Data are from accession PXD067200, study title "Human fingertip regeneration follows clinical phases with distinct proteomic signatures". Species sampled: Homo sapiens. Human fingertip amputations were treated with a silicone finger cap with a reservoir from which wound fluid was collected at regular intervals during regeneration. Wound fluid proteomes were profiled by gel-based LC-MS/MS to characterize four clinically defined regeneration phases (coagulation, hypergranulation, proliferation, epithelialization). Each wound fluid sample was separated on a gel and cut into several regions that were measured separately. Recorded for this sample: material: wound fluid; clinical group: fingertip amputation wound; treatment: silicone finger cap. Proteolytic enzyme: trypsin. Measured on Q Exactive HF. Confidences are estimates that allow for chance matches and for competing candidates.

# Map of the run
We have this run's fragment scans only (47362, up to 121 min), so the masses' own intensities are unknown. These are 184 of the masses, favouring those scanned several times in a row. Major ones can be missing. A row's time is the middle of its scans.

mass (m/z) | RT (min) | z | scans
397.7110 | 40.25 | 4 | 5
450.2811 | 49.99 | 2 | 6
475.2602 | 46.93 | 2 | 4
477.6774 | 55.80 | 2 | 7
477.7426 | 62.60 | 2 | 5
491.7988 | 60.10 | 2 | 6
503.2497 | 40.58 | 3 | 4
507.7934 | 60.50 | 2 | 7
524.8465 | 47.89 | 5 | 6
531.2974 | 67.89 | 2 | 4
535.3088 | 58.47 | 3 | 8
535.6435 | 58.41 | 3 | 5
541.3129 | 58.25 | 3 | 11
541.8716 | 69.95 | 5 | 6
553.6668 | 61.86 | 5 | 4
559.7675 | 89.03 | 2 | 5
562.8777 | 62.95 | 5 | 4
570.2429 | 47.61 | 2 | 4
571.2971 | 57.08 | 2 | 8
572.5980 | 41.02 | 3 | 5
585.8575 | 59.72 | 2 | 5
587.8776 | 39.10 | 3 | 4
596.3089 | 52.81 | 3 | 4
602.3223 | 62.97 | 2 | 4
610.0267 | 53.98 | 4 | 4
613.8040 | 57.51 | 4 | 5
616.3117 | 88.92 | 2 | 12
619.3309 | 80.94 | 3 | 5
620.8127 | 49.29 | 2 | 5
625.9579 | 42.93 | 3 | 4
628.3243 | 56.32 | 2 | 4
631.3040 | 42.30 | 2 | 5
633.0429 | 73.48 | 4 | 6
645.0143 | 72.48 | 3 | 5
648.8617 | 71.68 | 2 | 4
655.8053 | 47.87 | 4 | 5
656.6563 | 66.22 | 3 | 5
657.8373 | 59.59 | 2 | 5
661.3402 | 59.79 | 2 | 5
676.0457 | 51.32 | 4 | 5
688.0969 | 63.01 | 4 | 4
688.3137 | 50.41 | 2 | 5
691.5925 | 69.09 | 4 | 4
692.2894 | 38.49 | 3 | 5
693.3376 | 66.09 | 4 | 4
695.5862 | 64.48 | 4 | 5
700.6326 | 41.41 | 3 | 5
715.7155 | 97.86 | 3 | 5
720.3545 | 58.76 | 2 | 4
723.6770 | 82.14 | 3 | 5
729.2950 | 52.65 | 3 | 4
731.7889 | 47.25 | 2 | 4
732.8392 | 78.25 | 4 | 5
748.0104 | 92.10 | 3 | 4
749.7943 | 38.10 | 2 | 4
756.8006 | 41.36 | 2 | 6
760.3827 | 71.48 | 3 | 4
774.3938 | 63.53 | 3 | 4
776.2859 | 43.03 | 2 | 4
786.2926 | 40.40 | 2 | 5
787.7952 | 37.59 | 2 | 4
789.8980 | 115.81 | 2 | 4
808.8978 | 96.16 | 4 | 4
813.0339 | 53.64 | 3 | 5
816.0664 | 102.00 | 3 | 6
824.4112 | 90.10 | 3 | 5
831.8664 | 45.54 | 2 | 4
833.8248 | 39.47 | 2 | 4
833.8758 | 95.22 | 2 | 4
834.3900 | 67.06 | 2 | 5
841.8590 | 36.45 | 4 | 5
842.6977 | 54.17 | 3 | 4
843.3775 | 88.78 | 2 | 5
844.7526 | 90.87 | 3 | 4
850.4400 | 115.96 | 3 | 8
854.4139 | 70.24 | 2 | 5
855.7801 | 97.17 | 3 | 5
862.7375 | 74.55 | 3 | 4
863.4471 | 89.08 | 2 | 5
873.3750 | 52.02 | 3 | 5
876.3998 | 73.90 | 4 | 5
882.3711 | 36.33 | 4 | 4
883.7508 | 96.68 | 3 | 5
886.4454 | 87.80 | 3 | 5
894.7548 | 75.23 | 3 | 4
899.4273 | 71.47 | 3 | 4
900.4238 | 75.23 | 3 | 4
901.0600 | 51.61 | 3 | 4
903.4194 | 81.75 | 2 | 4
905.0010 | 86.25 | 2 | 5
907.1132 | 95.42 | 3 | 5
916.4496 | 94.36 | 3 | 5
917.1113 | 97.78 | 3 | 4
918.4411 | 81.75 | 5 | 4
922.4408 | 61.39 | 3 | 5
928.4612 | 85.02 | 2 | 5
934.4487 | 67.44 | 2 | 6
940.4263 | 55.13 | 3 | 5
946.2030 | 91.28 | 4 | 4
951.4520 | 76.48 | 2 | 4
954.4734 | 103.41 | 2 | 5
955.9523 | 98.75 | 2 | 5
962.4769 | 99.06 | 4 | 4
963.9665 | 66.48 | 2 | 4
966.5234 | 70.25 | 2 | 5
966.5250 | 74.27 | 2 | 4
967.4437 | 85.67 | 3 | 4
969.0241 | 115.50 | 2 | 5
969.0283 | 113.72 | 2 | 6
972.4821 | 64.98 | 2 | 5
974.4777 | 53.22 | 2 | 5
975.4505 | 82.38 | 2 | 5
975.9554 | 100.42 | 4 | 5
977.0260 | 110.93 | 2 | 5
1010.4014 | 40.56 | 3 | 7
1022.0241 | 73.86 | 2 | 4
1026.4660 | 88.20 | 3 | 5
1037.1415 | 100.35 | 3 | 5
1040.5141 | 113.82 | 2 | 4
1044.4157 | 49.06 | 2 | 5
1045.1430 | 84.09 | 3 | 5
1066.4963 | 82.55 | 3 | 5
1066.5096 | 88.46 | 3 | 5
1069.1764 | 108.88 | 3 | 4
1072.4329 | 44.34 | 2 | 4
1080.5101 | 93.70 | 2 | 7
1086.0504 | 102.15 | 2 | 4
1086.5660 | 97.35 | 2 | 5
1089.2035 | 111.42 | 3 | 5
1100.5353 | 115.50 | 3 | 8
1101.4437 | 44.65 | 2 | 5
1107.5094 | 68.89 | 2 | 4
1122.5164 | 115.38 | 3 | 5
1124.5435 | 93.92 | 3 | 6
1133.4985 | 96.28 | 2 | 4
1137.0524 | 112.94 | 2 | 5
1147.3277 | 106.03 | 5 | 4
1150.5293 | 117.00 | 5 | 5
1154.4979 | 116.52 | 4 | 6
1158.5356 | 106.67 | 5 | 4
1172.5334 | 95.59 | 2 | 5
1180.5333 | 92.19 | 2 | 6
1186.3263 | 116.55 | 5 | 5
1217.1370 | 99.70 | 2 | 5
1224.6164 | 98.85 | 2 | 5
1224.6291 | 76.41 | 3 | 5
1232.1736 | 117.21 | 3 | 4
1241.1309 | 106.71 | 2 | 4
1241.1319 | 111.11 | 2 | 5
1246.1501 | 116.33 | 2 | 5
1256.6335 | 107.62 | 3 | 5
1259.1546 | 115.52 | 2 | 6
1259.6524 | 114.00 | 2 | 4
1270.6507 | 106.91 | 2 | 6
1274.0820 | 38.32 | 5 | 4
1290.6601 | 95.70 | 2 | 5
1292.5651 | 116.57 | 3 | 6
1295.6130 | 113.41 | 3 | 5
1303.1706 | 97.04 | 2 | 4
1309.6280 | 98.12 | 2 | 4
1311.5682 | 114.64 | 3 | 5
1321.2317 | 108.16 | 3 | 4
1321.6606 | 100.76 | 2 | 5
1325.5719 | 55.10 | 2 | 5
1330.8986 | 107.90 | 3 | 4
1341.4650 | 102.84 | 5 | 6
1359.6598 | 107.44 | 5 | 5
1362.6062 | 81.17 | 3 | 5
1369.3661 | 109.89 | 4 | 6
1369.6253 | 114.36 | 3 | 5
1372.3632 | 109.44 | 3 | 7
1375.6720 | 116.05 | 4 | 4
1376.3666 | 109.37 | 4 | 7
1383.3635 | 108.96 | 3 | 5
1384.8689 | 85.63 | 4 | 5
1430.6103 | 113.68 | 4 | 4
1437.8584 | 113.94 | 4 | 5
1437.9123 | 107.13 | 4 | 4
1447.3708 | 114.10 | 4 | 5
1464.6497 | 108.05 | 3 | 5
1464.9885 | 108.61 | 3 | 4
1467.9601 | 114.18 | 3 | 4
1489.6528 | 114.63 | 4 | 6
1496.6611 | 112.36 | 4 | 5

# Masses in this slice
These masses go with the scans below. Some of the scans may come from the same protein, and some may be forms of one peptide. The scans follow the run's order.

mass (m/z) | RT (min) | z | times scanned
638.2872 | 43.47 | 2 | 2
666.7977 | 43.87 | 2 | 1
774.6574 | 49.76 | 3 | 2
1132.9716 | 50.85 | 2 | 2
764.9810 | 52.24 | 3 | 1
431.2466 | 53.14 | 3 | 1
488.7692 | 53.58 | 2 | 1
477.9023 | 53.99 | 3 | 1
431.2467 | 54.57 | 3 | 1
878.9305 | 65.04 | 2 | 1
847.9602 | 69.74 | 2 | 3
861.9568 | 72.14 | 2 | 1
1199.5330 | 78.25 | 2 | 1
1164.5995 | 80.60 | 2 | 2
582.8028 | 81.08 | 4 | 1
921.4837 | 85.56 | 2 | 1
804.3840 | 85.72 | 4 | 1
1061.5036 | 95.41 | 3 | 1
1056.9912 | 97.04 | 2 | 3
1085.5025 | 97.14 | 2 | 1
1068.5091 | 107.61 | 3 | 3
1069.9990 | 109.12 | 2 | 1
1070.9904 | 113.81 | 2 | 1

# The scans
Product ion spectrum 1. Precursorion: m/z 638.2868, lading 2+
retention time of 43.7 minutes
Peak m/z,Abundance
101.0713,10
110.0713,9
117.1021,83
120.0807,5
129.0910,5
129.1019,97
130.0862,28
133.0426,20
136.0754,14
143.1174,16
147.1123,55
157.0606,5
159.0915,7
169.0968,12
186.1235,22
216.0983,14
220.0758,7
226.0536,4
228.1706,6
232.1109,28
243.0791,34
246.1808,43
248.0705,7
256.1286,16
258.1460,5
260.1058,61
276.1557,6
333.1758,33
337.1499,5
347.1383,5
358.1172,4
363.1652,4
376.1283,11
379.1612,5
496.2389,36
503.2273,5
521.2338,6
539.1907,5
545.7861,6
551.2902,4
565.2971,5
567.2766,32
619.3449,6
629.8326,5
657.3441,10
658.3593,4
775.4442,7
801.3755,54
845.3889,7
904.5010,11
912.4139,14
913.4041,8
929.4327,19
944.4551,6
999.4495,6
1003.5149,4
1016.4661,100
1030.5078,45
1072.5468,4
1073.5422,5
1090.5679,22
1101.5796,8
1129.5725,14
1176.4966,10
What each peak is:
147.1123,y(1) +K
276.1557,y(2) +E
333.1758,y(3) +G
496.2389,y(4) +Y
567.2766,y(5) +A
801.3755,y(7) +YA
929.4327,y(8) +Q
1016.4661,y(9) +S
1176.4966,y(10) +C[+57.0215]
260.1058,b(2) +VC[+57.0215]
347.1383,b(3) +S
129.1019,y(1)-H2O
130.0862,y(1)-NH3
258.1460,y(2)-H2O
912.4139,y(8)-NH3
232.1109,a(2)
216.0983,int. SQ
220.0758,int. C[+57.0215]S-CO
248.0705,int. C[+57.0215]S
358.1172,int. C[+57.0215]SQ-H2O
363.1652,int. QYA
376.1283,int. C[+57.0215]SQ
379.1612,int. SQY
539.1907,int. C[+57.0215]SQY
101.0713,immonium Q
133.0426,immonium C(cam)
136.0754,immonium Y
Proposed sequence: VC[+57.0215]SQYAAYGEK, 99%
Protein: Vitamin D-binding protein (GC, P02774)
Likely co-fragmented peptide: GKWERPFEVK (2+), giving b(2) 186.1235, y(2) 246.1808, y(5) 619.3449, b(5) 657.3441, y(6) 775.4442, b(8) 1030.5078, y(8) 1090.5679, b(9) 1129.5725

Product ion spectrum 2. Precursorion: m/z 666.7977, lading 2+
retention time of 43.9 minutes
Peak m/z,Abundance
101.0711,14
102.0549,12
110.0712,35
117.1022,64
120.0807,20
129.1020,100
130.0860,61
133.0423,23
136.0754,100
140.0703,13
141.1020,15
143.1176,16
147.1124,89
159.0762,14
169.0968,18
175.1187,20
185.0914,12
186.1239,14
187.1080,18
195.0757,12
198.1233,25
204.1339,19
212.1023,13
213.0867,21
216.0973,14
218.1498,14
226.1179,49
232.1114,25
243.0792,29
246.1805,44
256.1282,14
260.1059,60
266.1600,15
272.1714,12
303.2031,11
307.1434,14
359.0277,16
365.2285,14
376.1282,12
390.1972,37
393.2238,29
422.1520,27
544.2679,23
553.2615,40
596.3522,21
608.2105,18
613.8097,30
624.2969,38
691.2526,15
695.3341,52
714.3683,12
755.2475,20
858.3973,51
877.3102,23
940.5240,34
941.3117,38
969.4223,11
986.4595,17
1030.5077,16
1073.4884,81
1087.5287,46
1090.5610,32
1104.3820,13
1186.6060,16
Against scan 1, this peptide measures about 57.02 Da heavier. Shared peaks include that scan's b(2) and y(1). Shifted by that mass: that scan's y(3) to 390.1972, y(4) to 553.2615, y(5) to 624.2969, y(7) to 858.3973, y(8) to 986.4595.
What each peak is:
147.1124,y(1) +K
390.1972,y(3) +GE[+57.0215]
553.2615,y(4) +Y
624.2969,y(5) +A
695.3341,y(6) +A
858.3973,y(7) +Y
986.4595,y(8) +Q
1073.4884,y(9) +S
260.1059,b(2) +VC[+57.0215]
129.1020,y(1)-H2O
130.0860,y(1)-NH3
969.4223,y(8)-NH3
232.1114,a(2)
376.1282,int. C[+57.0215]SQ
101.0711,immonium Q
133.0423,immonium C(cam)
136.0754,immonium Y
Proposed sequence: VC[+57.0215]SQYAAYGE[+57.0215]K, 70%; else VC[+57.0215]SQYAAYGEK[+57.0215], 5%; else something unlisted, 25%
Positional isomers that this scan does not fully resolve.
Protein: Vitamin D-binding protein (GC, P02774), if the peptide is right

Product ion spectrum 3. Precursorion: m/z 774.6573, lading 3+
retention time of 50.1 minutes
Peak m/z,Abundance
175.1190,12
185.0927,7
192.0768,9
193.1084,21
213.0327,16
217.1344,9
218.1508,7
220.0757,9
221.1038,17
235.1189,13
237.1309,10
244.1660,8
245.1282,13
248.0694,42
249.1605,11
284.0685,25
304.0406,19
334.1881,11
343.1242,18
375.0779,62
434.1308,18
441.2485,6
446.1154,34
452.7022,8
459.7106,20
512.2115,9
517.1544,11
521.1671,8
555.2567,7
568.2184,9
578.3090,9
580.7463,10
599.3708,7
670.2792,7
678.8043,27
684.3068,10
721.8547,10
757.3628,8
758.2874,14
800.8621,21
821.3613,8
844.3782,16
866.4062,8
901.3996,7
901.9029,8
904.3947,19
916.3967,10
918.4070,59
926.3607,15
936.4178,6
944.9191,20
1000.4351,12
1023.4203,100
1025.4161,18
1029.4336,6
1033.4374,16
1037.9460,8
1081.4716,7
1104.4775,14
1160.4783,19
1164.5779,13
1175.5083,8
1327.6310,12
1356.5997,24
What each peak is:
568.2184,y(4)
926.3607,y(8)
1023.4203,y(9) +P
512.2115,y(9)²⁺
1160.4783,y(10) +H
580.7463,y(10)²⁺
1356.5997,y(12) +PV
678.8043,y(12)²⁺
800.8621,y(14)²⁺ +PF
844.3782,y(15)²⁺ +S
901.3996,y(16)²⁺ +N
944.9191,y(17)²⁺ +S
1037.9460,y(18)²⁺ +E[+57.0215]
248.0694,b(2) +SC[+57.0215]
434.1308,b(3) +E[+57.0215]
521.1671,b(4) +S
1029.4336,y(18)-NH3²⁺
220.0757,a(2)
334.1881,int. PVH
441.2485,int. PFPV
578.3090,int. PFPVH
901.9029,y(16)²⁺ isotope
Proposed sequence: SC[+57.0215]E[+57.0215]SNSPFPVHPGTAEC[+57.0215]C[+57.0215]TK, 90%
Protein: Vitamin D-binding protein (GC, P02774)

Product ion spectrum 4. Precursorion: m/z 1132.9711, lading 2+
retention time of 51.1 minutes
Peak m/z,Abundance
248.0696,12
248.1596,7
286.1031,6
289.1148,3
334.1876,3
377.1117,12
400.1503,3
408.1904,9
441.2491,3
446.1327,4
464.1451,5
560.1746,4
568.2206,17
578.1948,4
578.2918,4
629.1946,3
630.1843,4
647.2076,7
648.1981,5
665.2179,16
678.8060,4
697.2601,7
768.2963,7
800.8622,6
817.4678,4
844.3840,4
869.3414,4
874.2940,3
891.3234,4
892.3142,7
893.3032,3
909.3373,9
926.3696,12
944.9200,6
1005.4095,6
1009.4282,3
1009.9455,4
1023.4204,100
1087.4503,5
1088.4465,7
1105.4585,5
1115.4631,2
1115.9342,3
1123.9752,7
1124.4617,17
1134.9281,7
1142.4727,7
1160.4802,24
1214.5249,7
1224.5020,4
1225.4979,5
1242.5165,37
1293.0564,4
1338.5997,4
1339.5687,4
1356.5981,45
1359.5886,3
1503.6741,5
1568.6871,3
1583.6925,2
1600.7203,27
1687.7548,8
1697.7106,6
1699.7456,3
Relative to scan 3, the neutral mass is about 57.02 Da lighter. Shared peaks include that scan's y(8), y(9), y(10), y(12), y(12)²⁺, y(14)²⁺, y(15)²⁺ and y(17)²⁺. Moved by the same mass: scan 3's b(3) to 377.1117, b(4) to 464.1451.
What each peak is:
248.1596,y(2) +TK
408.1904,y(3) +C[+57.0215]
568.2206,y(4) +C[+57.0215]
697.2601,y(5) +E
768.2963,y(6) +A
869.3414,y(7) +T
926.3696,y(8) +G
1023.4204,y(9) +P
1160.4802,y(10) +H
1356.5981,y(12) +PV
678.8060,y(12)²⁺
1503.6741,y(13) +F
1600.7203,y(14) +P
800.8622,y(14)²⁺
1687.7548,y(15) +S
844.3840,y(15)²⁺
944.9200,y(17)²⁺ +SN
248.0696,b(2) +SC[+57.0215]
377.1117,b(3) +E
464.1451,b(4) +S
665.2179,b(6) +NS
909.3373,b(8) +PF
1105.4585,b(10) +PV
1242.5165,b(11) +H
1339.5687,b(12) +P
1568.6871,b(15) +GTA
1697.7106,b(16) +E
1005.4095,y(9)-H2O
1142.4727,y(10)-H2O
1338.5997,y(12)-H2O
1583.6925,y(14)-NH3
446.1327,b(4)-H2O
560.1746,b(5)-H2O
647.2076,b(6)-H2O
648.1981,b(6)-NH3
891.3234,b(8)-H2O
892.3142,b(8)-NH3
1087.4503,b(10)-H2O
1224.5020,b(11)-H2O
1225.4979,b(11)-NH3
1214.5249,a(11)
1124.4617,p-NH3²⁺
289.1148,int. SNS
334.1876,int. PVH
441.2491,int. PFPV
Proposed sequence: SC[+57.0215]ESNSPFPVHPGTAEC[+57.0215]C[+57.0215]TK, 99%
Protein: Vitamin D-binding protein (GC, P02774)

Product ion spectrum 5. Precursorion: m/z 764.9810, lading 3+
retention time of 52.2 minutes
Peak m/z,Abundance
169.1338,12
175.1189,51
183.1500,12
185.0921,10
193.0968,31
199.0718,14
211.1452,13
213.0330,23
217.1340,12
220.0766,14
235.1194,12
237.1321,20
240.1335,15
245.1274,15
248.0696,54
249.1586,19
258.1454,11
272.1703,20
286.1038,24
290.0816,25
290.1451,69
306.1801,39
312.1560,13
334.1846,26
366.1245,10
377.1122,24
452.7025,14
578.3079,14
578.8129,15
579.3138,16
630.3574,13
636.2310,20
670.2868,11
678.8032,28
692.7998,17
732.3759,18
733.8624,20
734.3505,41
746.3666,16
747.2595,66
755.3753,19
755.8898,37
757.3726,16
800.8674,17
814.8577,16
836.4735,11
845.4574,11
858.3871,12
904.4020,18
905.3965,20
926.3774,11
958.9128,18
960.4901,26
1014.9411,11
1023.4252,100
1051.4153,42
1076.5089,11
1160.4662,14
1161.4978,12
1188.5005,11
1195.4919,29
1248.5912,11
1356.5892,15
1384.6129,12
What each peak is:
926.3774,y(8)
1023.4252,y(9) +P
1160.4662,y(10) +H
1356.5892,y(12) +PV
678.8032,y(12)²⁺
800.8674,y(14)²⁺ +PF
858.3871,y(15)²⁺ +S[+27.9949]
958.9128,y(17)²⁺ +SN
248.0696,b(2) +SC[+57.0215]
377.1122,b(3) +E
670.2868,y(12)-NH3²⁺
1014.9411,y(18)-NH3²⁺
220.0766,a(2)
334.1846,int. PVH
578.3079,int. PFPVH
Proposed sequence: SC[+57.0215]ESNS[+27.9949]PFPVHPGTAEC[+57.0215]C[+57.0215]TK, 25%; else SC[+57.0215]ESNSPFPVHPGTAEC[+57.0215]C[+57.0215]T[+27.9949]K, 5%; else SC[+57.0215]ES[+27.9949]NSPFPVHPGTAEC[+57.0215]C[+57.0215]TK, 5%; else something unlisted, 65%
Positional isomers that this scan does not fully resolve.
Protein: Vitamin D-binding protein (GC, P02774), if the peptide is right

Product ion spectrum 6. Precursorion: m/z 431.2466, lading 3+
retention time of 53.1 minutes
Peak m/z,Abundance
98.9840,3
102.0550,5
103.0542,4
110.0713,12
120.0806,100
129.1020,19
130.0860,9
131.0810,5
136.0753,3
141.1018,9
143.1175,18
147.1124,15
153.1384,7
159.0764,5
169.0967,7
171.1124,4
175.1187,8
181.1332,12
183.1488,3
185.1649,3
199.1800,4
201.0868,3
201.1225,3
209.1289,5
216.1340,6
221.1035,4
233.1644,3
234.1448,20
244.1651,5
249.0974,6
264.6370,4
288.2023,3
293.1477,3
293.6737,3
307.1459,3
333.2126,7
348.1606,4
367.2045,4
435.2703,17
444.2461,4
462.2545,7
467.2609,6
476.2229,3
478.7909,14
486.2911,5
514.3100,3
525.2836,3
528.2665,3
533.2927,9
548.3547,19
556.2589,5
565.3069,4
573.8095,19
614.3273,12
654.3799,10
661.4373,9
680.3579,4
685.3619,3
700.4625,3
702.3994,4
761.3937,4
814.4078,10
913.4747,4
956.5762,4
What each peak is:
147.1124,y(1) +K
234.1448,y(2) +S
333.2126,y(3) +V
462.2545,y(4) +E
533.2927,y(5) +A
129.1020,y(1)-H2O
130.0860,y(1)-NH3
216.1340,y(2)-H2O
444.2461,y(4)-H2O
221.1035,b(2)-H2O
102.0550,immonium E
110.0713,immonium H
Proposed sequence: THRHLLAEVSK as its M+1 isotope, 80%; else something unlisted, 20%

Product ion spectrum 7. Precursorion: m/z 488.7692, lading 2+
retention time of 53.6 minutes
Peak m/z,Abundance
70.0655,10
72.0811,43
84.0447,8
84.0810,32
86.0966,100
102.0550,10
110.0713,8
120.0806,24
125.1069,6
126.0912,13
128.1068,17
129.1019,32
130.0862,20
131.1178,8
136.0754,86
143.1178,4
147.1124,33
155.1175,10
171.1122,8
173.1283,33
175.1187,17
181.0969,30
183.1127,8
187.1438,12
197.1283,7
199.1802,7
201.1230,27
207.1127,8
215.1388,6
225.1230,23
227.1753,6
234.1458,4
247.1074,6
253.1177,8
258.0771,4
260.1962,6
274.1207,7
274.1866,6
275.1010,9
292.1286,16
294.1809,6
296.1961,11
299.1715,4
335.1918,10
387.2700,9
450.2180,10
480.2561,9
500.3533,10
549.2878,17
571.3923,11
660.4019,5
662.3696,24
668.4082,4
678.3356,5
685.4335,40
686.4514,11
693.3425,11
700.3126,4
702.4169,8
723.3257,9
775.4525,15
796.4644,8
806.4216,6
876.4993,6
What each peak is:
147.1124,y(1) +K
260.1962,y(2) +L
693.3425,y(6)
806.4216,y(7) +L
171.1122,b(1) +[+42.0106]-K
129.1019,y(1)-H2O
130.0862,y(1)-NH3
700.3126,b(6)-NH3
143.1178,a(1)
480.2561,p-NH3²⁺
274.1207,int. MAA
84.0810,immonium K-NH3
86.0966,immonium L/I
Proposed sequence: [+42.0106]-KLC[+57.0215]MAALK, 35%; else K[+42.0106]LC[+57.0215]MAALK, 25%; else something unlisted, 40%
Positional isomers that this scan does not fully resolve.
Protein: Vitamin D-binding protein (GC, P02774), if the peptide is right

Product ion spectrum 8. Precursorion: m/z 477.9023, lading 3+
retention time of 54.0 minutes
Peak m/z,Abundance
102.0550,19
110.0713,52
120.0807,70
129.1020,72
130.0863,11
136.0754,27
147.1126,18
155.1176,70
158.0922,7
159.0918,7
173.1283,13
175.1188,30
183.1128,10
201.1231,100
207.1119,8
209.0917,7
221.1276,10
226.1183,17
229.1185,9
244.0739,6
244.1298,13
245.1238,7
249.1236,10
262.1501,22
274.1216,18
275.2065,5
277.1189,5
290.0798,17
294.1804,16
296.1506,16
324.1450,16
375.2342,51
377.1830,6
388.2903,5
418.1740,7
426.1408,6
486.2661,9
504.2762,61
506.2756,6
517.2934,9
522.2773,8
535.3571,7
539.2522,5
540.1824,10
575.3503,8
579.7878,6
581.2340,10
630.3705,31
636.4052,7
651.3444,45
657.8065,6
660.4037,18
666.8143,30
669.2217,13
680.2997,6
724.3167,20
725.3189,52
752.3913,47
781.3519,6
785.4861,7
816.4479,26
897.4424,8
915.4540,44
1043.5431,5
What each peak is:
175.1188,y(1) +R
262.1501,y(2) +S
375.2342,y(3) +L
504.2762,y(4) +E
651.3444,y(5) +F
752.3913,y(6) +T
915.4540,y(7) +Y
1043.5431,y(8) +K
522.2773,y(8)²⁺
579.7878,y(9)²⁺ +D
274.1216,b(2) +[+43.0058]-VM
680.2997,b(5) +DKY
781.3519,b(6) +T
158.0922,y(1)-NH3
245.1238,y(2)-NH3
486.2661,y(4)-H2O
244.1298,y(4)-NH3²⁺
897.4424,y(7)-H2O
102.0550,immonium E
120.0807,immonium F
136.0754,immonium Y
Proposed sequence: [+43.0058]-VMDKYTFELSR, 55%; else something unlisted, 45%
Protein: Vitamin D-binding protein (GC, P02774), if the peptide is right

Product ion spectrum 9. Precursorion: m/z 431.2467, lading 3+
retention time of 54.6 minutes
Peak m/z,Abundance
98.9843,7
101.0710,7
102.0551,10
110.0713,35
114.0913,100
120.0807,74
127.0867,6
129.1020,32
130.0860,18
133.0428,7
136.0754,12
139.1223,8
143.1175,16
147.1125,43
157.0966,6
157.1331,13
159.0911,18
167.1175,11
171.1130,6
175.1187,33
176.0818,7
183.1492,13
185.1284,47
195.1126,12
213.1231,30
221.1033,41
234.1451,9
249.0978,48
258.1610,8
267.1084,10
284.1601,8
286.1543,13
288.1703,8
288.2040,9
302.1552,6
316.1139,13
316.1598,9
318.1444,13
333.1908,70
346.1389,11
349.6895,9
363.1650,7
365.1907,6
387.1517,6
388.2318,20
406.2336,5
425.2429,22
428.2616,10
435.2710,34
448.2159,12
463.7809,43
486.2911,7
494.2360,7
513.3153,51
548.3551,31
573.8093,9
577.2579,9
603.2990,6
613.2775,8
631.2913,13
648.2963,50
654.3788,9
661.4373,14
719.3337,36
What each peak is:
175.1187,y(1) +R
288.2040,y(2) +L
435.2710,y(3) +F
548.3551,y(4) +L
661.4373,y(5) +L
428.2616,y(6)²⁺ +H[+57.0215]
463.7809,y(7)²⁺ +A
513.3153,y(8)²⁺ +V
388.2318,y(9)³⁺ +H
267.1084,b(2) +EH
631.2913,b(5) +VAH[+57.0215]
249.0978,b(2)-H2O
613.2775,b(5)-H2O
102.0551,a(1)
603.2990,a(5)
425.2429,p-H2O³⁺
365.1907,int. VAH[+57.0215]
110.0713,immonium H
120.0807,immonium F
Proposed sequence: EHVAH[+57.0215]LLFLR, 75%; else something unlisted, 25%
Protein: Alpha-1-acid glycoprotein 2 (ORM2, P19652), if the peptide is right

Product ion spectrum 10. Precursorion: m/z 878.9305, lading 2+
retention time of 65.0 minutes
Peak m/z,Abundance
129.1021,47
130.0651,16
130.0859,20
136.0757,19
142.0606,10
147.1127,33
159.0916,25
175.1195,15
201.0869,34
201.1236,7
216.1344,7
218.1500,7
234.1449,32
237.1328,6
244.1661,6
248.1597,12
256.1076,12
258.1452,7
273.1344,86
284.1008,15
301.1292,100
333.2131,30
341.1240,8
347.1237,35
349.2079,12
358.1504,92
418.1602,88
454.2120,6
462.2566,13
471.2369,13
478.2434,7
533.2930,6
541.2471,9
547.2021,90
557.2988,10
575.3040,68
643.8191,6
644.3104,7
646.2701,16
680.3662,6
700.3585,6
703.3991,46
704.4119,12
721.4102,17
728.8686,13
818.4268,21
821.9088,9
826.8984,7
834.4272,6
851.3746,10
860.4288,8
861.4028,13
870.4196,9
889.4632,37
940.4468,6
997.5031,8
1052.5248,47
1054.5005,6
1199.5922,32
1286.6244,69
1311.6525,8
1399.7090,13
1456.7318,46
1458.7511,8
What each peak is:
147.1127,y(1) +K
248.1597,y(2) +T
349.2079,y(3) +T
575.3040,y(5) +PE
703.3991,y(6) +K
818.4268,y(7) +D
889.4632,y(8) +A
1052.5248,y(9) +Y
1199.5922,y(10) +F
1286.6244,y(11) +S
643.8191,y(11)²⁺
1399.7090,y(12) +L
700.3585,y(12)²⁺
1456.7318,y(13) +G
728.8686,y(13)²⁺
821.9088,y(14)²⁺ +W
301.1292,b(2) +NW
358.1504,b(3) +G
471.2369,b(4) +L
129.1021,y(1)-H2O
130.0859,y(1)-NH3
284.1008,b(2)-NH3
341.1240,b(3)-NH3
454.2120,b(4)-NH3
851.3746,b(7)-NH3
273.1344,a(2)
870.4196,p-NH3²⁺
201.1236,int. LS
258.1452,int. GLS
136.0757,immonium Y
159.0916,immonium W
Proposed sequence: NWGLSFYADKPETTK, 99%
Protein: Alpha-1-acid glycoprotein 2 (ORM2, P19652)

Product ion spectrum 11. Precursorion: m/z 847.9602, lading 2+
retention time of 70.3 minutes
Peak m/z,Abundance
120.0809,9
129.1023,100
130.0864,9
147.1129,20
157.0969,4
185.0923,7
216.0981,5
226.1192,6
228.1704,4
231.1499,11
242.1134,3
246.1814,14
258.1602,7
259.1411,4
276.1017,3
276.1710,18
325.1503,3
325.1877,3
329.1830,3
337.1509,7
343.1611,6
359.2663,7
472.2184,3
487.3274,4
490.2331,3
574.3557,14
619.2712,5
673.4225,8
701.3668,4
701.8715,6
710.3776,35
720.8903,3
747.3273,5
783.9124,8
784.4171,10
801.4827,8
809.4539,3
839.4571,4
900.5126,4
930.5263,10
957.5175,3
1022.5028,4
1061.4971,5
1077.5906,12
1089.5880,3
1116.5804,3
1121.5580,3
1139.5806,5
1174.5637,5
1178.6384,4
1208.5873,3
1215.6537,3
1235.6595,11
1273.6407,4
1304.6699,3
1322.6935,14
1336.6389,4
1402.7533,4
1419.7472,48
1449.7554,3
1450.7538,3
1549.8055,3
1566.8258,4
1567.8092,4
What each peak is:
147.1129,y(1) +K
246.1814,y(2) +V
359.2663,y(3) +L
487.3274,y(4) +Q
574.3557,y(5) +S
673.4225,y(6) +V
801.4827,y(7) +Q
930.5263,y(8) +E
1077.5906,y(9) +F
1178.6384,y(10) +T
1235.6595,y(11) +G
1322.6935,y(12) +S
1419.7472,y(13) +P
710.3776,y(13)²⁺
1566.8258,y(14) +F
783.9124,y(14)²⁺
276.1710,b(2) +KF
1022.5028,b(9)
1121.5580,b(10) +V
1208.5873,b(11) +S
1336.6389,b(12) +Q
1449.7554,b(13) +L
129.1023,y(1)-H2O
130.0864,y(1)-NH3
228.1704,y(2)-H2O
1304.6699,y(12)-H2O
701.3668,y(13)-H2O²⁺
701.8715,y(13)-NH3²⁺
1549.8055,y(14)-NH3
258.1602,b(2)-H2O
259.1411,b(2)-NH3
839.4571,p-NH3²⁺
157.0969,int. PS-CO
185.0923,int. PS
216.0981,int. SQ
242.1134,int. PSG
329.1830,int. SQL
343.1611,int. PSGT
490.2331,int. PSGTF
619.2712,int. PSGTFE
120.0809,immonium F
784.4171,y(14)²⁺ isotope
1450.7538,b(13) isotope
Proposed sequence: KFPSGTFEQVSQLVK, 99%
Protein: Vitamin D-binding protein (GC, P02774)

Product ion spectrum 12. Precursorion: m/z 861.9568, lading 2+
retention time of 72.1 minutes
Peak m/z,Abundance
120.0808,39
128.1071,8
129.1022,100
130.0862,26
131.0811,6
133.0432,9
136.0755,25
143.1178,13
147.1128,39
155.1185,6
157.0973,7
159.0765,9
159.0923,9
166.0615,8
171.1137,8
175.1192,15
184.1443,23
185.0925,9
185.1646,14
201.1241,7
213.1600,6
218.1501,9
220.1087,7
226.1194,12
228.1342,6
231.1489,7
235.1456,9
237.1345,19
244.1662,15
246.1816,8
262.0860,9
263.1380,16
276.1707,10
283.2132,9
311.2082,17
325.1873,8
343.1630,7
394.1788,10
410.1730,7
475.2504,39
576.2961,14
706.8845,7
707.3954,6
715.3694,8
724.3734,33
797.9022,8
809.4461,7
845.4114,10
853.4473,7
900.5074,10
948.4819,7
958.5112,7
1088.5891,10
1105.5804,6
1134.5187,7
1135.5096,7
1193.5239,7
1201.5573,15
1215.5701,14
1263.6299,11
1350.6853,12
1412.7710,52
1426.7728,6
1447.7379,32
Relative to scan 11, this peptide measures about 27.99 Da heavier. Recurring here: scan 11's b(2), y(1) and y(2). Shifted by that mass, divided by the ion's charge: that scan's y(8) to 958.5112, y(9) to 1105.5804, y(12) to 1350.6853, y(13) to 1447.7379, y(13)²⁺ to 724.3734.
What each peak is:
147.1128,y(1) +K
246.1816,y(2) +V
958.5112,y(8)
1105.5804,y(9) +F
1350.6853,y(12) +SGT
1447.7379,y(13) +P
724.3734,y(13)²⁺
797.9022,y(14)²⁺ +F
276.1707,b(2) +KF
129.1022,y(1)-H2O
130.0862,y(1)-NH3
715.3694,y(13)-H2O²⁺
853.4473,p-NH3²⁺
343.1630,int. QVS[+27.9949]
120.0808,immonium F
Proposed sequence: KFPSGTFEQVS[+27.9949]QLVK, 80%; else something unlisted, 20%
Protein: Vitamin D-binding protein (GC, P02774), if the peptide is right

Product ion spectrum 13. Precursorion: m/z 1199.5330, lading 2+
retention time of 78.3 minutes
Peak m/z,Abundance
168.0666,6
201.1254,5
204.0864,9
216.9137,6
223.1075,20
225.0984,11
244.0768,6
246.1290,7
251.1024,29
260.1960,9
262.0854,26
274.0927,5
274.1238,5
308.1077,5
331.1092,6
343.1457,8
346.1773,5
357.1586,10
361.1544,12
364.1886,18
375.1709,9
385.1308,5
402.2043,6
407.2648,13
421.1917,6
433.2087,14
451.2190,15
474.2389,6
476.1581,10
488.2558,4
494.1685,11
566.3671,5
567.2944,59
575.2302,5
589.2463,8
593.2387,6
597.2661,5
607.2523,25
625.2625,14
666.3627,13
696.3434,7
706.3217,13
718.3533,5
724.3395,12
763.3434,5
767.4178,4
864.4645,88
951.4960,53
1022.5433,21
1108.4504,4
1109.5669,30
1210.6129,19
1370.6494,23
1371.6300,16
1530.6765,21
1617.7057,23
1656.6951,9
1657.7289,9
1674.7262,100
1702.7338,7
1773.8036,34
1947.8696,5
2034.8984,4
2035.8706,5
What each peak is: nothing assigned
Proposed sequence: no confident match

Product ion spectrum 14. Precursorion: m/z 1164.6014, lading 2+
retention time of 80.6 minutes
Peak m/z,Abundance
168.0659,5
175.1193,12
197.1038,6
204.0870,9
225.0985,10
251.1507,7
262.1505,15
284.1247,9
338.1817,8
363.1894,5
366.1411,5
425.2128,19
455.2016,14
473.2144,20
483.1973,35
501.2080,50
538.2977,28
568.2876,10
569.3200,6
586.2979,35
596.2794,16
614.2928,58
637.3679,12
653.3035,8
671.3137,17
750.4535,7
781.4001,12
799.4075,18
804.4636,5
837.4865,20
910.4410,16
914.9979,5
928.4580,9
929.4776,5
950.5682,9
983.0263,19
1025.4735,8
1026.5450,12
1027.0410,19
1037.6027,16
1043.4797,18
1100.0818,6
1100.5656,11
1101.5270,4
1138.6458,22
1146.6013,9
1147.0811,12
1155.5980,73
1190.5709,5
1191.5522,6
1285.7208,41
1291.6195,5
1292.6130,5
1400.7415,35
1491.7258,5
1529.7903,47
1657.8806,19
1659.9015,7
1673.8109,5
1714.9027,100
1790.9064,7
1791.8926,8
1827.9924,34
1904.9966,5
What each peak is:
175.1193,y(1) +R
262.1505,y(2) +S
425.2128,y(3) +Y
538.2977,y(4) +L
637.3679,y(5) +V
750.4535,y(6) +L
837.4865,y(7) +S
950.5682,y(8) +L
1037.6027,y(9) +S
1138.6458,y(10) +T
1285.7208,y(11) +F
1400.7415,y(12) +D
1529.7903,y(13) +E
1657.8806,y(14) +K
1714.9027,y(15) +G
1827.9924,y(16) +L
983.0263,y(17)²⁺ +H
1026.5450,y(18)²⁺ +S
1100.0818,y(19)²⁺ +F
501.2080,b(4)
614.2928,b(5) +L
671.3137,b(6) +G
799.4075,b(7) +K
928.4580,b(8) +E
1043.4797,b(9) +D
1491.7258,b(13)
1790.9064,b(16) +SLV
483.1973,b(4)-H2O
596.2794,b(5)-H2O
653.3035,b(6)-H2O
781.4001,b(7)-H2O
910.4410,b(8)-H2O
1025.4735,b(9)-H2O
1673.8109,b(15)-H2O
473.2144,a(4)
586.2979,a(5)
1155.5980,p-H2O²⁺
197.1038,int. SH-CO
225.0985,int. SH
251.1507,int. HL
338.1817,int. SHL
1027.0410,y(18)²⁺ isotope
Proposed sequence: EFSHLGKEDFTSLSLVLYSR, 99%
Protein: Vitamin D-binding protein (GC, P02774)

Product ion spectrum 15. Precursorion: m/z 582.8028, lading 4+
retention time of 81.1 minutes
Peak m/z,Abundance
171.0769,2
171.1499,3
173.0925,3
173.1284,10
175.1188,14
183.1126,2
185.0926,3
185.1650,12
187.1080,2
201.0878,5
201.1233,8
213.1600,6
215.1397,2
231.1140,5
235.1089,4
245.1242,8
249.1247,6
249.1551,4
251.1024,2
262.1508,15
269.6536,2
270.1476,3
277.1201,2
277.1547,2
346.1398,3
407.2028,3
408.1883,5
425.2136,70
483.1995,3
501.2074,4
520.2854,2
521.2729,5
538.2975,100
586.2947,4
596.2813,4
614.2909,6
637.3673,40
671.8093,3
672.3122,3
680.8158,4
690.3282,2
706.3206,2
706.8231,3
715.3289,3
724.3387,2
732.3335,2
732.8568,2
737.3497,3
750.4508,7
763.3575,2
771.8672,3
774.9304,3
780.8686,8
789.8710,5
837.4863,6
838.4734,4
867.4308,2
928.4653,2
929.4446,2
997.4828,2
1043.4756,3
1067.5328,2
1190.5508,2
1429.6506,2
The same neutral mass as scan 14, at another charge and at about the same time. The peaks in common include scan 14's b(9), y(1), y(2), y(3), y(4), y(5), y(6) and y(7).
What each peak is:
175.1188,y(1) +R
262.1508,y(2) +S
425.2136,y(3) +Y
538.2975,y(4) +L
269.6536,y(4)²⁺
637.3673,y(5) +V
750.4508,y(6) +L
837.4863,y(7) +S
277.1201,b(2) +EF
501.2074,b(4) +SH
614.2909,b(5) +L
928.4653,b(8) +GKE
1043.4756,b(9) +D
1190.5508,b(10) +F
789.8710,b(14)²⁺
245.1242,y(2)-NH3
407.2028,y(3)-H2O
408.1883,y(3)-NH3
520.2854,y(4)-H2O
521.2729,y(4)-NH3
346.1398,b(3)-H2O
483.1995,b(4)-H2O
596.2813,b(5)-H2O
680.8158,b(12)-H2O²⁺
737.3497,b(13)-H2O²⁺
780.8686,b(14)-H2O²⁺
249.1247,a(2)
586.2947,a(5)
173.1284,int. SL-CO
183.1126,int. SL-H2O
185.1650,int. LV-CO
201.1233,int. SL
213.1600,int. LV
235.1089,int. FS
251.1024,int. YS
277.1547,int. LY
Proposed sequence: EFSHLGKEDFTSLSLVLYSR, 99%
Protein: Vitamin D-binding protein (GC, P02774)

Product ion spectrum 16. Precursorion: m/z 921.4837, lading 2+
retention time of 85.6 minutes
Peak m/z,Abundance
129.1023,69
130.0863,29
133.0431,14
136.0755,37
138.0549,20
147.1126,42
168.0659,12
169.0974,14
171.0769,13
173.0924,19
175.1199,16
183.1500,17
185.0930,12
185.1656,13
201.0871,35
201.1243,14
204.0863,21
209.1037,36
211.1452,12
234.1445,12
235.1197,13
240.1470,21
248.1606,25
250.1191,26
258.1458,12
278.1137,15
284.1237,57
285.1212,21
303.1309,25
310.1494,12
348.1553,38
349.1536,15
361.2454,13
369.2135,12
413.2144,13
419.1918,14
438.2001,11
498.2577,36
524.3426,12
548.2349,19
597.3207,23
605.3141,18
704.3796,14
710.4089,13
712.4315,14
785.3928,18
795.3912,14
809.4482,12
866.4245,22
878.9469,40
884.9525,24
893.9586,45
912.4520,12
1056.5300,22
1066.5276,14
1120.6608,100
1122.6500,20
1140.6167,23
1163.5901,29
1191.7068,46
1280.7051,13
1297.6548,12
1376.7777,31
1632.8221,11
What each peak is:
147.1126,y(1) +K
248.1606,y(2) +T
498.2577,y(4) +SY
597.3207,y(5) +V
710.4089,y(6) +L
1120.6608,y(10)
1191.7068,y(11) +A
1376.7777,y(13) +GQ
303.1309,b(3) +STN
129.1023,y(1)-H2O
130.0863,y(1)-NH3
171.0769,b(2)-H2O
285.1212,b(3)-H2O
349.1536,int. YGQ
369.2135,int. APLS
524.3426,int. PLSLL
136.0755,immonium Y
Proposed sequence: STNYGQAPLSLLVSYTK, 99%
Protein: Vitamin D-binding protein (GC, P02774)

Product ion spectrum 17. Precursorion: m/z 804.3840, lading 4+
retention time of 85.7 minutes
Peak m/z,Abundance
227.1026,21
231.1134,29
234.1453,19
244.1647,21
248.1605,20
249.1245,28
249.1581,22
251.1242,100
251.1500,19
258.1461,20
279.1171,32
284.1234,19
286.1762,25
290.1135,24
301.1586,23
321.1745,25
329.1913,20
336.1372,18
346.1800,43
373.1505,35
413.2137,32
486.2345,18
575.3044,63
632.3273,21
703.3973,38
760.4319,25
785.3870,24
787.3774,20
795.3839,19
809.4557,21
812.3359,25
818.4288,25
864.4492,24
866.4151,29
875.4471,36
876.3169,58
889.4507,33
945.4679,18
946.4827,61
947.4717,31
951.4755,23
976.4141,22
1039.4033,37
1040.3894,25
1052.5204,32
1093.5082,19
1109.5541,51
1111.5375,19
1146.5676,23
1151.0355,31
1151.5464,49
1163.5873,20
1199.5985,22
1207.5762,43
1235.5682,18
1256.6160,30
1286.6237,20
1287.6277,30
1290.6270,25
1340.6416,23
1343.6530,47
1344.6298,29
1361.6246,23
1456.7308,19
What each peak is:
248.1605,y(2) +TK
575.3044,y(5) +PET
703.3973,y(6) +K
818.4288,y(7) +D
889.4507,y(8) +A
1052.5204,y(9) +Y
1199.5985,y(10) +F
1286.6237,y(11) +S
1456.7308,y(13) +GL
1151.5464,y(19)²⁺
1361.6246,y(23)²⁺
346.1800,b(3) +TLM
231.1134,y(4)-NH3²⁺
258.1461,int. GLS
336.1372,int. MFG
1287.6277,y(11) isotope
Proposed sequence: TLMFGSYLDDEK[+58.0055]NWGLSFYADKPETTK, 35%; else something unlisted, 65%
Protein: Alpha-1-acid glycoprotein 2 (ORM2, P19652), if the peptide is right

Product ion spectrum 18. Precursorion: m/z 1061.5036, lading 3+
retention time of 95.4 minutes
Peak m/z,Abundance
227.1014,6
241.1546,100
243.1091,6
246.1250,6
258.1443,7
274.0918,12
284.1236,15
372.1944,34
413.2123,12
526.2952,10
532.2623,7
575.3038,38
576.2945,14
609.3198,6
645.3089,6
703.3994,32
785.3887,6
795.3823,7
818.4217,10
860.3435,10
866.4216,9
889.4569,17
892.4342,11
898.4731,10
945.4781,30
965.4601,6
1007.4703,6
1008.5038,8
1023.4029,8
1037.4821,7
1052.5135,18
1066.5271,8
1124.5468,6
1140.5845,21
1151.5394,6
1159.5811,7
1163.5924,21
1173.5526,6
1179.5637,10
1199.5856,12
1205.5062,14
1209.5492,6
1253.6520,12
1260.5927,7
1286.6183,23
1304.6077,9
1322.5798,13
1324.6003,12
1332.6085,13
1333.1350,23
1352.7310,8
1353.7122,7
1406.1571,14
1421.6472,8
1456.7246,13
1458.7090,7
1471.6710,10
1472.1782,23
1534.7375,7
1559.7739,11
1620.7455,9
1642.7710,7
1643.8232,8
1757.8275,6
Compared with scan 10, this peptide measures about 1425.64 Da heavier. Shared peaks include that scan's y(5), y(6), y(7), y(8), y(9), y(10), y(11) and y(13).
What each peak is:
575.3038,y(5)
703.3994,y(6) +K
818.4217,y(7) +D
889.4569,y(8) +A
1052.5135,y(9) +Y
1199.5856,y(10) +F
1286.6183,y(11) +S
1456.7246,y(13) +GL
1260.5927,y(21)²⁺
1332.6085,y(23)²⁺ +GS
1406.1571,y(24)²⁺ +F
1471.6710,y(25)²⁺ +M
241.1546,b(2) +[+26.0157]-TL
372.1944,b(3) +M
1304.6077,b(22)²⁺
645.3089,b(6)-H2O
227.1014,int. PE
258.1443,int. EK
1472.1782,y(25)²⁺ isotope
Proposed sequence: [+26.0157]-TLMFGSYLDDEKNWGLSFYADKPETTK, 75%; else something unlisted, 25%
Protein: Alpha-1-acid glycoprotein 2 (ORM2, P19652), if the peptide is right

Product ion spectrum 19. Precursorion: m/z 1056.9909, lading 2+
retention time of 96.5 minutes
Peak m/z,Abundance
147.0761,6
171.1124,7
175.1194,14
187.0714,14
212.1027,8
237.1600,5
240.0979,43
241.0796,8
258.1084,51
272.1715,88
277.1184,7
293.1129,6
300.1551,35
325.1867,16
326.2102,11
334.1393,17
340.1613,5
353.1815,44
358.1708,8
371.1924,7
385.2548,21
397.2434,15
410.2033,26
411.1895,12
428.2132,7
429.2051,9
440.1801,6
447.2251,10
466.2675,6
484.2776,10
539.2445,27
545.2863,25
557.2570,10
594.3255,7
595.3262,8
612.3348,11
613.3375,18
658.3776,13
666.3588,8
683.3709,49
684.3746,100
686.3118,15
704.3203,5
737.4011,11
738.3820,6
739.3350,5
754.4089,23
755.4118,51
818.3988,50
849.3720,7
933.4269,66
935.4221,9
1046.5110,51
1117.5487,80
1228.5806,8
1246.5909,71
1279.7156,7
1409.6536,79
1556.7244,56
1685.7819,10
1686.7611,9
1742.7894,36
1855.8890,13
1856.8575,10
What each peak is:
175.1194,y(1) +R
272.1715,y(2) +P
385.2548,y(3) +I
545.2863,y(4) +C[+57.0215]
818.3988,y(6) +C[+57.0215]L
933.4269,y(7) +D
1046.5110,y(8) +L
1117.5487,y(9) +A
1246.5909,y(10) +E
1409.6536,y(11) +Y
1556.7244,y(12) +F
1742.7894,y(14) +GE
258.1084,b(2) +EQ
371.1924,b(3) +L
428.2132,b(4) +G
557.2570,b(5) +E
704.3203,b(6) +F
1228.5806,y(10)-H2O
240.0979,b(2)-H2O
241.0796,b(2)-NH3
353.1815,b(3)-H2O
410.2033,b(4)-H2O
411.1895,b(4)-NH3
539.2445,b(5)-H2O
686.3118,b(6)-H2O
849.3720,b(7)-H2O
171.1124,int. LG
187.0714,int. GE
277.1184,int. EF
293.1129,int. YE
300.1551,int. LGE
334.1393,int. GEF
440.1801,int. EFY
447.2251,int. LGEF
Proposed sequence: EQLGEFYEALDC[+57.0215]LC[+57.0215]IPR, 99%
Protein: Alpha-1-acid glycoprotein 2 (ORM2, P19652)

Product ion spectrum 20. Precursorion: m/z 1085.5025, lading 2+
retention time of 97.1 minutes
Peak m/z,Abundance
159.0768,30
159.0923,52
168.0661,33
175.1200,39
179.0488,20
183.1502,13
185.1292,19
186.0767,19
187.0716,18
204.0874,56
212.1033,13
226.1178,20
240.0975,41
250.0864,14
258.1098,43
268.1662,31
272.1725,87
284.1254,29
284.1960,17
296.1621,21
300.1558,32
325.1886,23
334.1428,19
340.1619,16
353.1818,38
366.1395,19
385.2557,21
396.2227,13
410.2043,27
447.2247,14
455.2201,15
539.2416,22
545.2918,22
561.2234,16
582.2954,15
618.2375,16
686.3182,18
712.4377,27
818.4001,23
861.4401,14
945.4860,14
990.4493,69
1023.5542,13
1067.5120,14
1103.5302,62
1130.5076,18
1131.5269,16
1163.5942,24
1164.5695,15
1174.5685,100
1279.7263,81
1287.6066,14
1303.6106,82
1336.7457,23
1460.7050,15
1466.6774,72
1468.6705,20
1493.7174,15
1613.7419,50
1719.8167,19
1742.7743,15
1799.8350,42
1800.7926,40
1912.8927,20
Against scan 19, this peptide measures about 57.02 Da heavier. Recurring here: scan 19's b(2), y(1), y(2), y(3), y(4) and y(6). Shifted by that mass: scan 19's y(7) to 990.4493, y(8) to 1103.5302, y(9) to 1174.5685, y(10) to 1303.6106, y(11) to 1466.6774.
What each peak is:
175.1200,y(1) +R
272.1725,y(2) +P
385.2557,y(3) +I
545.2918,y(4) +C[+57.0215]
818.4001,y(6) +C[+57.0215]L
990.4493,y(7) +D[+57.0215]
1103.5302,y(8) +L
1174.5685,y(9) +A
1303.6106,y(10) +E
1466.6774,y(11) +Y
1613.7419,y(12) +F
1742.7743,y(13) +E
1912.8927,y(15) +LG
258.1098,b(2) +EQ
240.0975,b(2)-H2O
353.1818,b(3)-H2O
410.2043,b(4)-H2O
539.2416,b(5)-H2O
686.3182,b(6)-H2O
159.0768,int. GE-CO
185.1292,int. AL
187.0716,int. GE
300.1558,int. LGE
447.2247,int. LGEF
Proposed sequence: EQLGEFYEALD[+57.0215]C[+57.0215]LC[+57.0215]IPR, 90%
Protein: Alpha-1-acid glycoprotein 2 (ORM2, P19652)

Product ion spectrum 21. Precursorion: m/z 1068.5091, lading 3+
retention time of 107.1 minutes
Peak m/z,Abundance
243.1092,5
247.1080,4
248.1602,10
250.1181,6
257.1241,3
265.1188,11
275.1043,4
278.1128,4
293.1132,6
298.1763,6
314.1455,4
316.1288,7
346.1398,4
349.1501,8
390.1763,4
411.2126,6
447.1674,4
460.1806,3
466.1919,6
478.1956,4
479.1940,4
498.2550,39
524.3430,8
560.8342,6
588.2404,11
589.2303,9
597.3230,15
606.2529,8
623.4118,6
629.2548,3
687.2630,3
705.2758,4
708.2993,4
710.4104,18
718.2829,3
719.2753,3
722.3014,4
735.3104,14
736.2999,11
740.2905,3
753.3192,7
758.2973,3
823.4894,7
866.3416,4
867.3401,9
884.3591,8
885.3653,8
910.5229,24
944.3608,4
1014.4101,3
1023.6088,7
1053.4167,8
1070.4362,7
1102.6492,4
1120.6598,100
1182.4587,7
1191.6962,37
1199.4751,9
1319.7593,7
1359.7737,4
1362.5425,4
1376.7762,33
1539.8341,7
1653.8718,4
Against scan 16, this peptide measures about 1361.55 Da heavier. Shared peaks include that scan's y(2), y(4), y(5), y(6), y(10), y(11) and y(13).
What each peak is:
248.1602,y(2) +TK
498.2550,y(4) +SY
597.3230,y(5) +V
710.4104,y(6) +L
823.4894,y(7) +L
910.5229,y(8) +S
1023.6088,y(9) +L
1120.6598,y(10) +P
560.8342,y(10)²⁺
1191.6962,y(11) +A
1319.7593,y(12) +Q
1376.7762,y(13) +G
1539.8341,y(14) +Y
1653.8718,y(15) +N
293.1132,b(2) +EY
478.1956,b(4) +AN
606.2529,b(5) +Q
753.3192,b(6) +F
884.3591,b(7) +M
1070.4362,b(8) +W
1199.4751,b(9) +E
1362.5425,b(10) +Y
1102.6492,y(10)-H2O
275.1043,b(2)-H2O
346.1398,b(3)-H2O
460.1806,b(4)-H2O
588.2404,b(5)-H2O
589.2303,b(5)-NH3
735.3104,b(6)-H2O
736.2999,b(6)-NH3
866.3416,b(7)-H2O
867.3401,b(7)-NH3
1053.4167,b(8)-NH3
1182.4587,b(9)-NH3
265.1188,a(2)
243.1092,int. NQ
250.1181,int. NY-CO
257.1241,int. GQA
278.1128,int. NY
298.1763,int. PLS
314.1455,int. ANQ
316.1288,int. WE
349.1501,int. YAN
390.1763,int. NQF
447.1674,int. MWE
466.1919,int. YSTN
479.1940,int. WEY
524.3430,int. PLSLL
623.4118,int. PLSLLV
885.3653,b(7) isotope
Proposed sequence: EYANQFMWEYSTNYGQAPLSLLVSYTK, 99%
Protein: Vitamin D-binding protein (GC, P02774)

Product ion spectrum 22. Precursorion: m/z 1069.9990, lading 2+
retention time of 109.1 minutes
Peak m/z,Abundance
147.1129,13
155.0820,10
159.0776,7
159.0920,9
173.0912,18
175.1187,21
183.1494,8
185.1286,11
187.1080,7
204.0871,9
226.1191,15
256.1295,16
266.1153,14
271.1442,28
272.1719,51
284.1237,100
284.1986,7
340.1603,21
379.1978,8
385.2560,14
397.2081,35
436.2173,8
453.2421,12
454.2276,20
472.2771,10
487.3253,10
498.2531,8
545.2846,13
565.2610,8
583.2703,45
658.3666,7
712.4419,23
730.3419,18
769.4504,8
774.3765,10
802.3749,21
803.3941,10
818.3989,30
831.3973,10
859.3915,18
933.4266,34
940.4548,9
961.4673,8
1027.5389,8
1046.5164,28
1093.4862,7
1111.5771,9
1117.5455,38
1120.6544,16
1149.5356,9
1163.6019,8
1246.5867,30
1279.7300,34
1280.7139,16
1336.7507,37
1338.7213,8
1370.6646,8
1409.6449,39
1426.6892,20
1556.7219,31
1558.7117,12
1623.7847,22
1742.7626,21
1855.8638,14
Against scan 19, this peptide measures about 26.02 Da heavier. Recurring here: that scan's y(6), y(7), y(8), y(9), y(10), y(11), y(12) and y(14). Shifted by that mass: scan 19's b(2) to 284.1237, b(3) to 397.2081, b(4) to 454.2276, b(5) to 583.2703, b(6) to 730.3419.
What each peak is:
175.1187,y(1) +R
272.1719,y(2) +P
385.2560,y(3) +I
545.2846,y(4) +C[+57.0215]
658.3666,y(5) +L
818.3989,y(6) +C[+57.0215]
933.4266,y(7) +D
1046.5164,y(8) +L
1117.5455,y(9) +A
1246.5867,y(10) +E
1409.6449,y(11) +Y
1556.7219,y(12) +F
1742.7626,y(14) +GE
1855.8638,y(15) +L
284.1237,b(2) +[+26.0157]-EQ
397.2081,b(3) +L
454.2276,b(4) +G
583.2703,b(5) +E
730.3419,b(6) +F
1093.4862,b(9) +YEA
266.1153,b(2)-H2O
379.1978,b(3)-H2O
436.2173,b(4)-H2O
565.2610,b(5)-H2O
256.1295,a(2)
185.1286,int. AL
Proposed sequence: [+26.0157]-EQLGEFYEALDC[+57.0215]LC[+57.0215]IPR, 90%
Protein: Alpha-1-acid glycoprotein 2 (ORM2, P19652)

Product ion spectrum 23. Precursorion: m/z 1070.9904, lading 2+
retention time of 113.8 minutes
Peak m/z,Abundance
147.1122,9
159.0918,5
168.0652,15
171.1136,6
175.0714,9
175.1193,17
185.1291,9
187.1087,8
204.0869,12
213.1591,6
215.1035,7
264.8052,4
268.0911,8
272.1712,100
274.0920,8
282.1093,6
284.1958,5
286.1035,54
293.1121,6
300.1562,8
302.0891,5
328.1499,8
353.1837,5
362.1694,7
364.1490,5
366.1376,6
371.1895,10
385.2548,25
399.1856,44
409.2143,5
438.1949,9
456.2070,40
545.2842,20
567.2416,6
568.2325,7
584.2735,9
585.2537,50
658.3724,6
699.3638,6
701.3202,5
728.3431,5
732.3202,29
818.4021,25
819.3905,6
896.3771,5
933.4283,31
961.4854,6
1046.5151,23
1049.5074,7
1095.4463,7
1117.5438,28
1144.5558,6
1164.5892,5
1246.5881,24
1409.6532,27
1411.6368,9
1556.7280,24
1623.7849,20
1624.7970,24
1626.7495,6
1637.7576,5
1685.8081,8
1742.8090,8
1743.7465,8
Relative to scan 19, the neutral mass is about 28.00 Da heavier. The peaks in common include that scan's y(6), y(7), y(8), y(9), y(10), y(11), y(12) and y(14). Moved by the same mass: that scan's b(2) to 286.1035, b(3) to 399.1856, b(4) to 456.2070, b(5) to 585.2537, b(6) to 732.3202.
What each peak is:
175.1193,y(1) +R
272.1712,y(2) +P
385.2548,y(3) +I
545.2842,y(4) +C[+57.0215]
658.3724,y(5) +L
818.4021,y(6) +C[+57.0215]
933.4283,y(7) +D
1046.5151,y(8) +L
1117.5438,y(9) +A
1246.5881,y(10) +E
1409.6532,y(11) +Y
1556.7280,y(12) +F
1742.8090,y(14) +GE
286.1035,b(2) +[+27.9949]-EQ
399.1856,b(3) +L
456.2070,b(4) +G
585.2537,b(5) +E
732.3202,b(6) +F
1095.4463,b(9) +YEA
268.0911,b(2)-H2O
438.1949,b(4)-H2O
567.2416,b(5)-H2O
568.2325,b(5)-NH3
371.1895,a(3)
171.1136,int. LG
185.1291,int. AL
293.1121,int. YE
300.1562,int. LGE
364.1490,int. YEA
Proposed sequence: [+27.9949]-EQLGEFYEALDC[+57.0215]LC[+57.0215]IPR, 90%
Protein: Alpha-1-acid glycoprotein 2 (ORM2, P19652)

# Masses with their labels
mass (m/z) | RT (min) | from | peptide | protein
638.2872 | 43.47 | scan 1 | VC[+57.0215]SQYAAYGEK | GC
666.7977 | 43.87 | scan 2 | VC[+57.0215]SQYAAYGE[+57.0215]K (uncertain) | GC, if the peptide is right
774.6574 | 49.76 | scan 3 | SC[+57.0215]E[+57.0215]SNSPFPVHPGTAEC[+57.0215]C[+57.0215]TK | GC
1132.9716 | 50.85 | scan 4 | SC[+57.0215]ESNSPFPVHPGTAEC[+57.0215]C[+57.0215]TK | GC
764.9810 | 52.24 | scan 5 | SC[+57.0215]ESNS[+27.9949]PFPVHPGTAEC[+57.0215]C[+57.0215]TK (only a guess) | GC, if the peptide is right
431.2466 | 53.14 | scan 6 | THRHLLAEVSK as its M+1 isotope (uncertain) | -
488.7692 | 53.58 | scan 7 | [+42.0106]-KLC[+57.0215]MAALK (only a guess) | GC, if the peptide is right
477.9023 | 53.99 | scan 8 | [+43.0058]-VMDKYTFELSR (uncertain) | GC, if the peptide is right
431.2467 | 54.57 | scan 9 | EHVAH[+57.0215]LLFLR (uncertain) | ORM2, if the peptide is right
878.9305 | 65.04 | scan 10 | NWGLSFYADKPETTK | ORM2
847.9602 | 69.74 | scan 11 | KFPSGTFEQVSQLVK | GC
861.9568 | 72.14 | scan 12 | KFPSGTFEQVS[+27.9949]QLVK (uncertain) | GC, if the peptide is right
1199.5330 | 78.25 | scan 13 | unlabelled | -
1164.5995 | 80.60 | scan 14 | EFSHLGKEDFTSLSLVLYSR | GC
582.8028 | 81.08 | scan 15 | EFSHLGKEDFTSLSLVLYSR | GC
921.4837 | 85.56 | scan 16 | STNYGQAPLSLLVSYTK | GC
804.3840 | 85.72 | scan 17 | TLMFGSYLDDEK[+58.0055]NWGLSFYADKPETTK (only a guess) | ORM2, if the peptide is right
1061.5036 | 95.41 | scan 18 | [+26.0157]-TLMFGSYLDDEKNWGLSFYADKPETTK (uncertain) | ORM2, if the peptide is right
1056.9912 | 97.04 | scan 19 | EQLGEFYEALDC[+57.0215]LC[+57.0215]IPR | ORM2
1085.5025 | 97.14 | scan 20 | EQLGEFYEALD[+57.0215]C[+57.0215]LC[+57.0215]IPR | ORM2
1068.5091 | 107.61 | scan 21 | EYANQFMWEYSTNYGQAPLSLLVSYTK | GC
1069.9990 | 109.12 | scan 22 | [+26.0157]-EQLGEFYEALDC[+57.0215]LC[+57.0215]IPR | ORM2
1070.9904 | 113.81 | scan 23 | [+27.9949]-EQLGEFYEALDC[+57.0215]LC[+57.0215]IPR | ORM2

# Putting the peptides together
- Scans 1, 3, 4, 11, 14, 15, 16 and 21: 6 peptides of Vitamin D-binding protein (GC, P02774). These scans cover residues 31-65, 95-114, 154-180 and 219-229 of its 474 residues. Scans 2, 5, 7, 8 and 12 may belong here too.
- Scans 10, 19, 20, 22 and 23: 2 peptides of Alpha-1-acid glycoprotein 2 (ORM2, P19652). These scans cover residues 139-170 of its 201 residues. Scans 9, 17 and 18 may belong here too.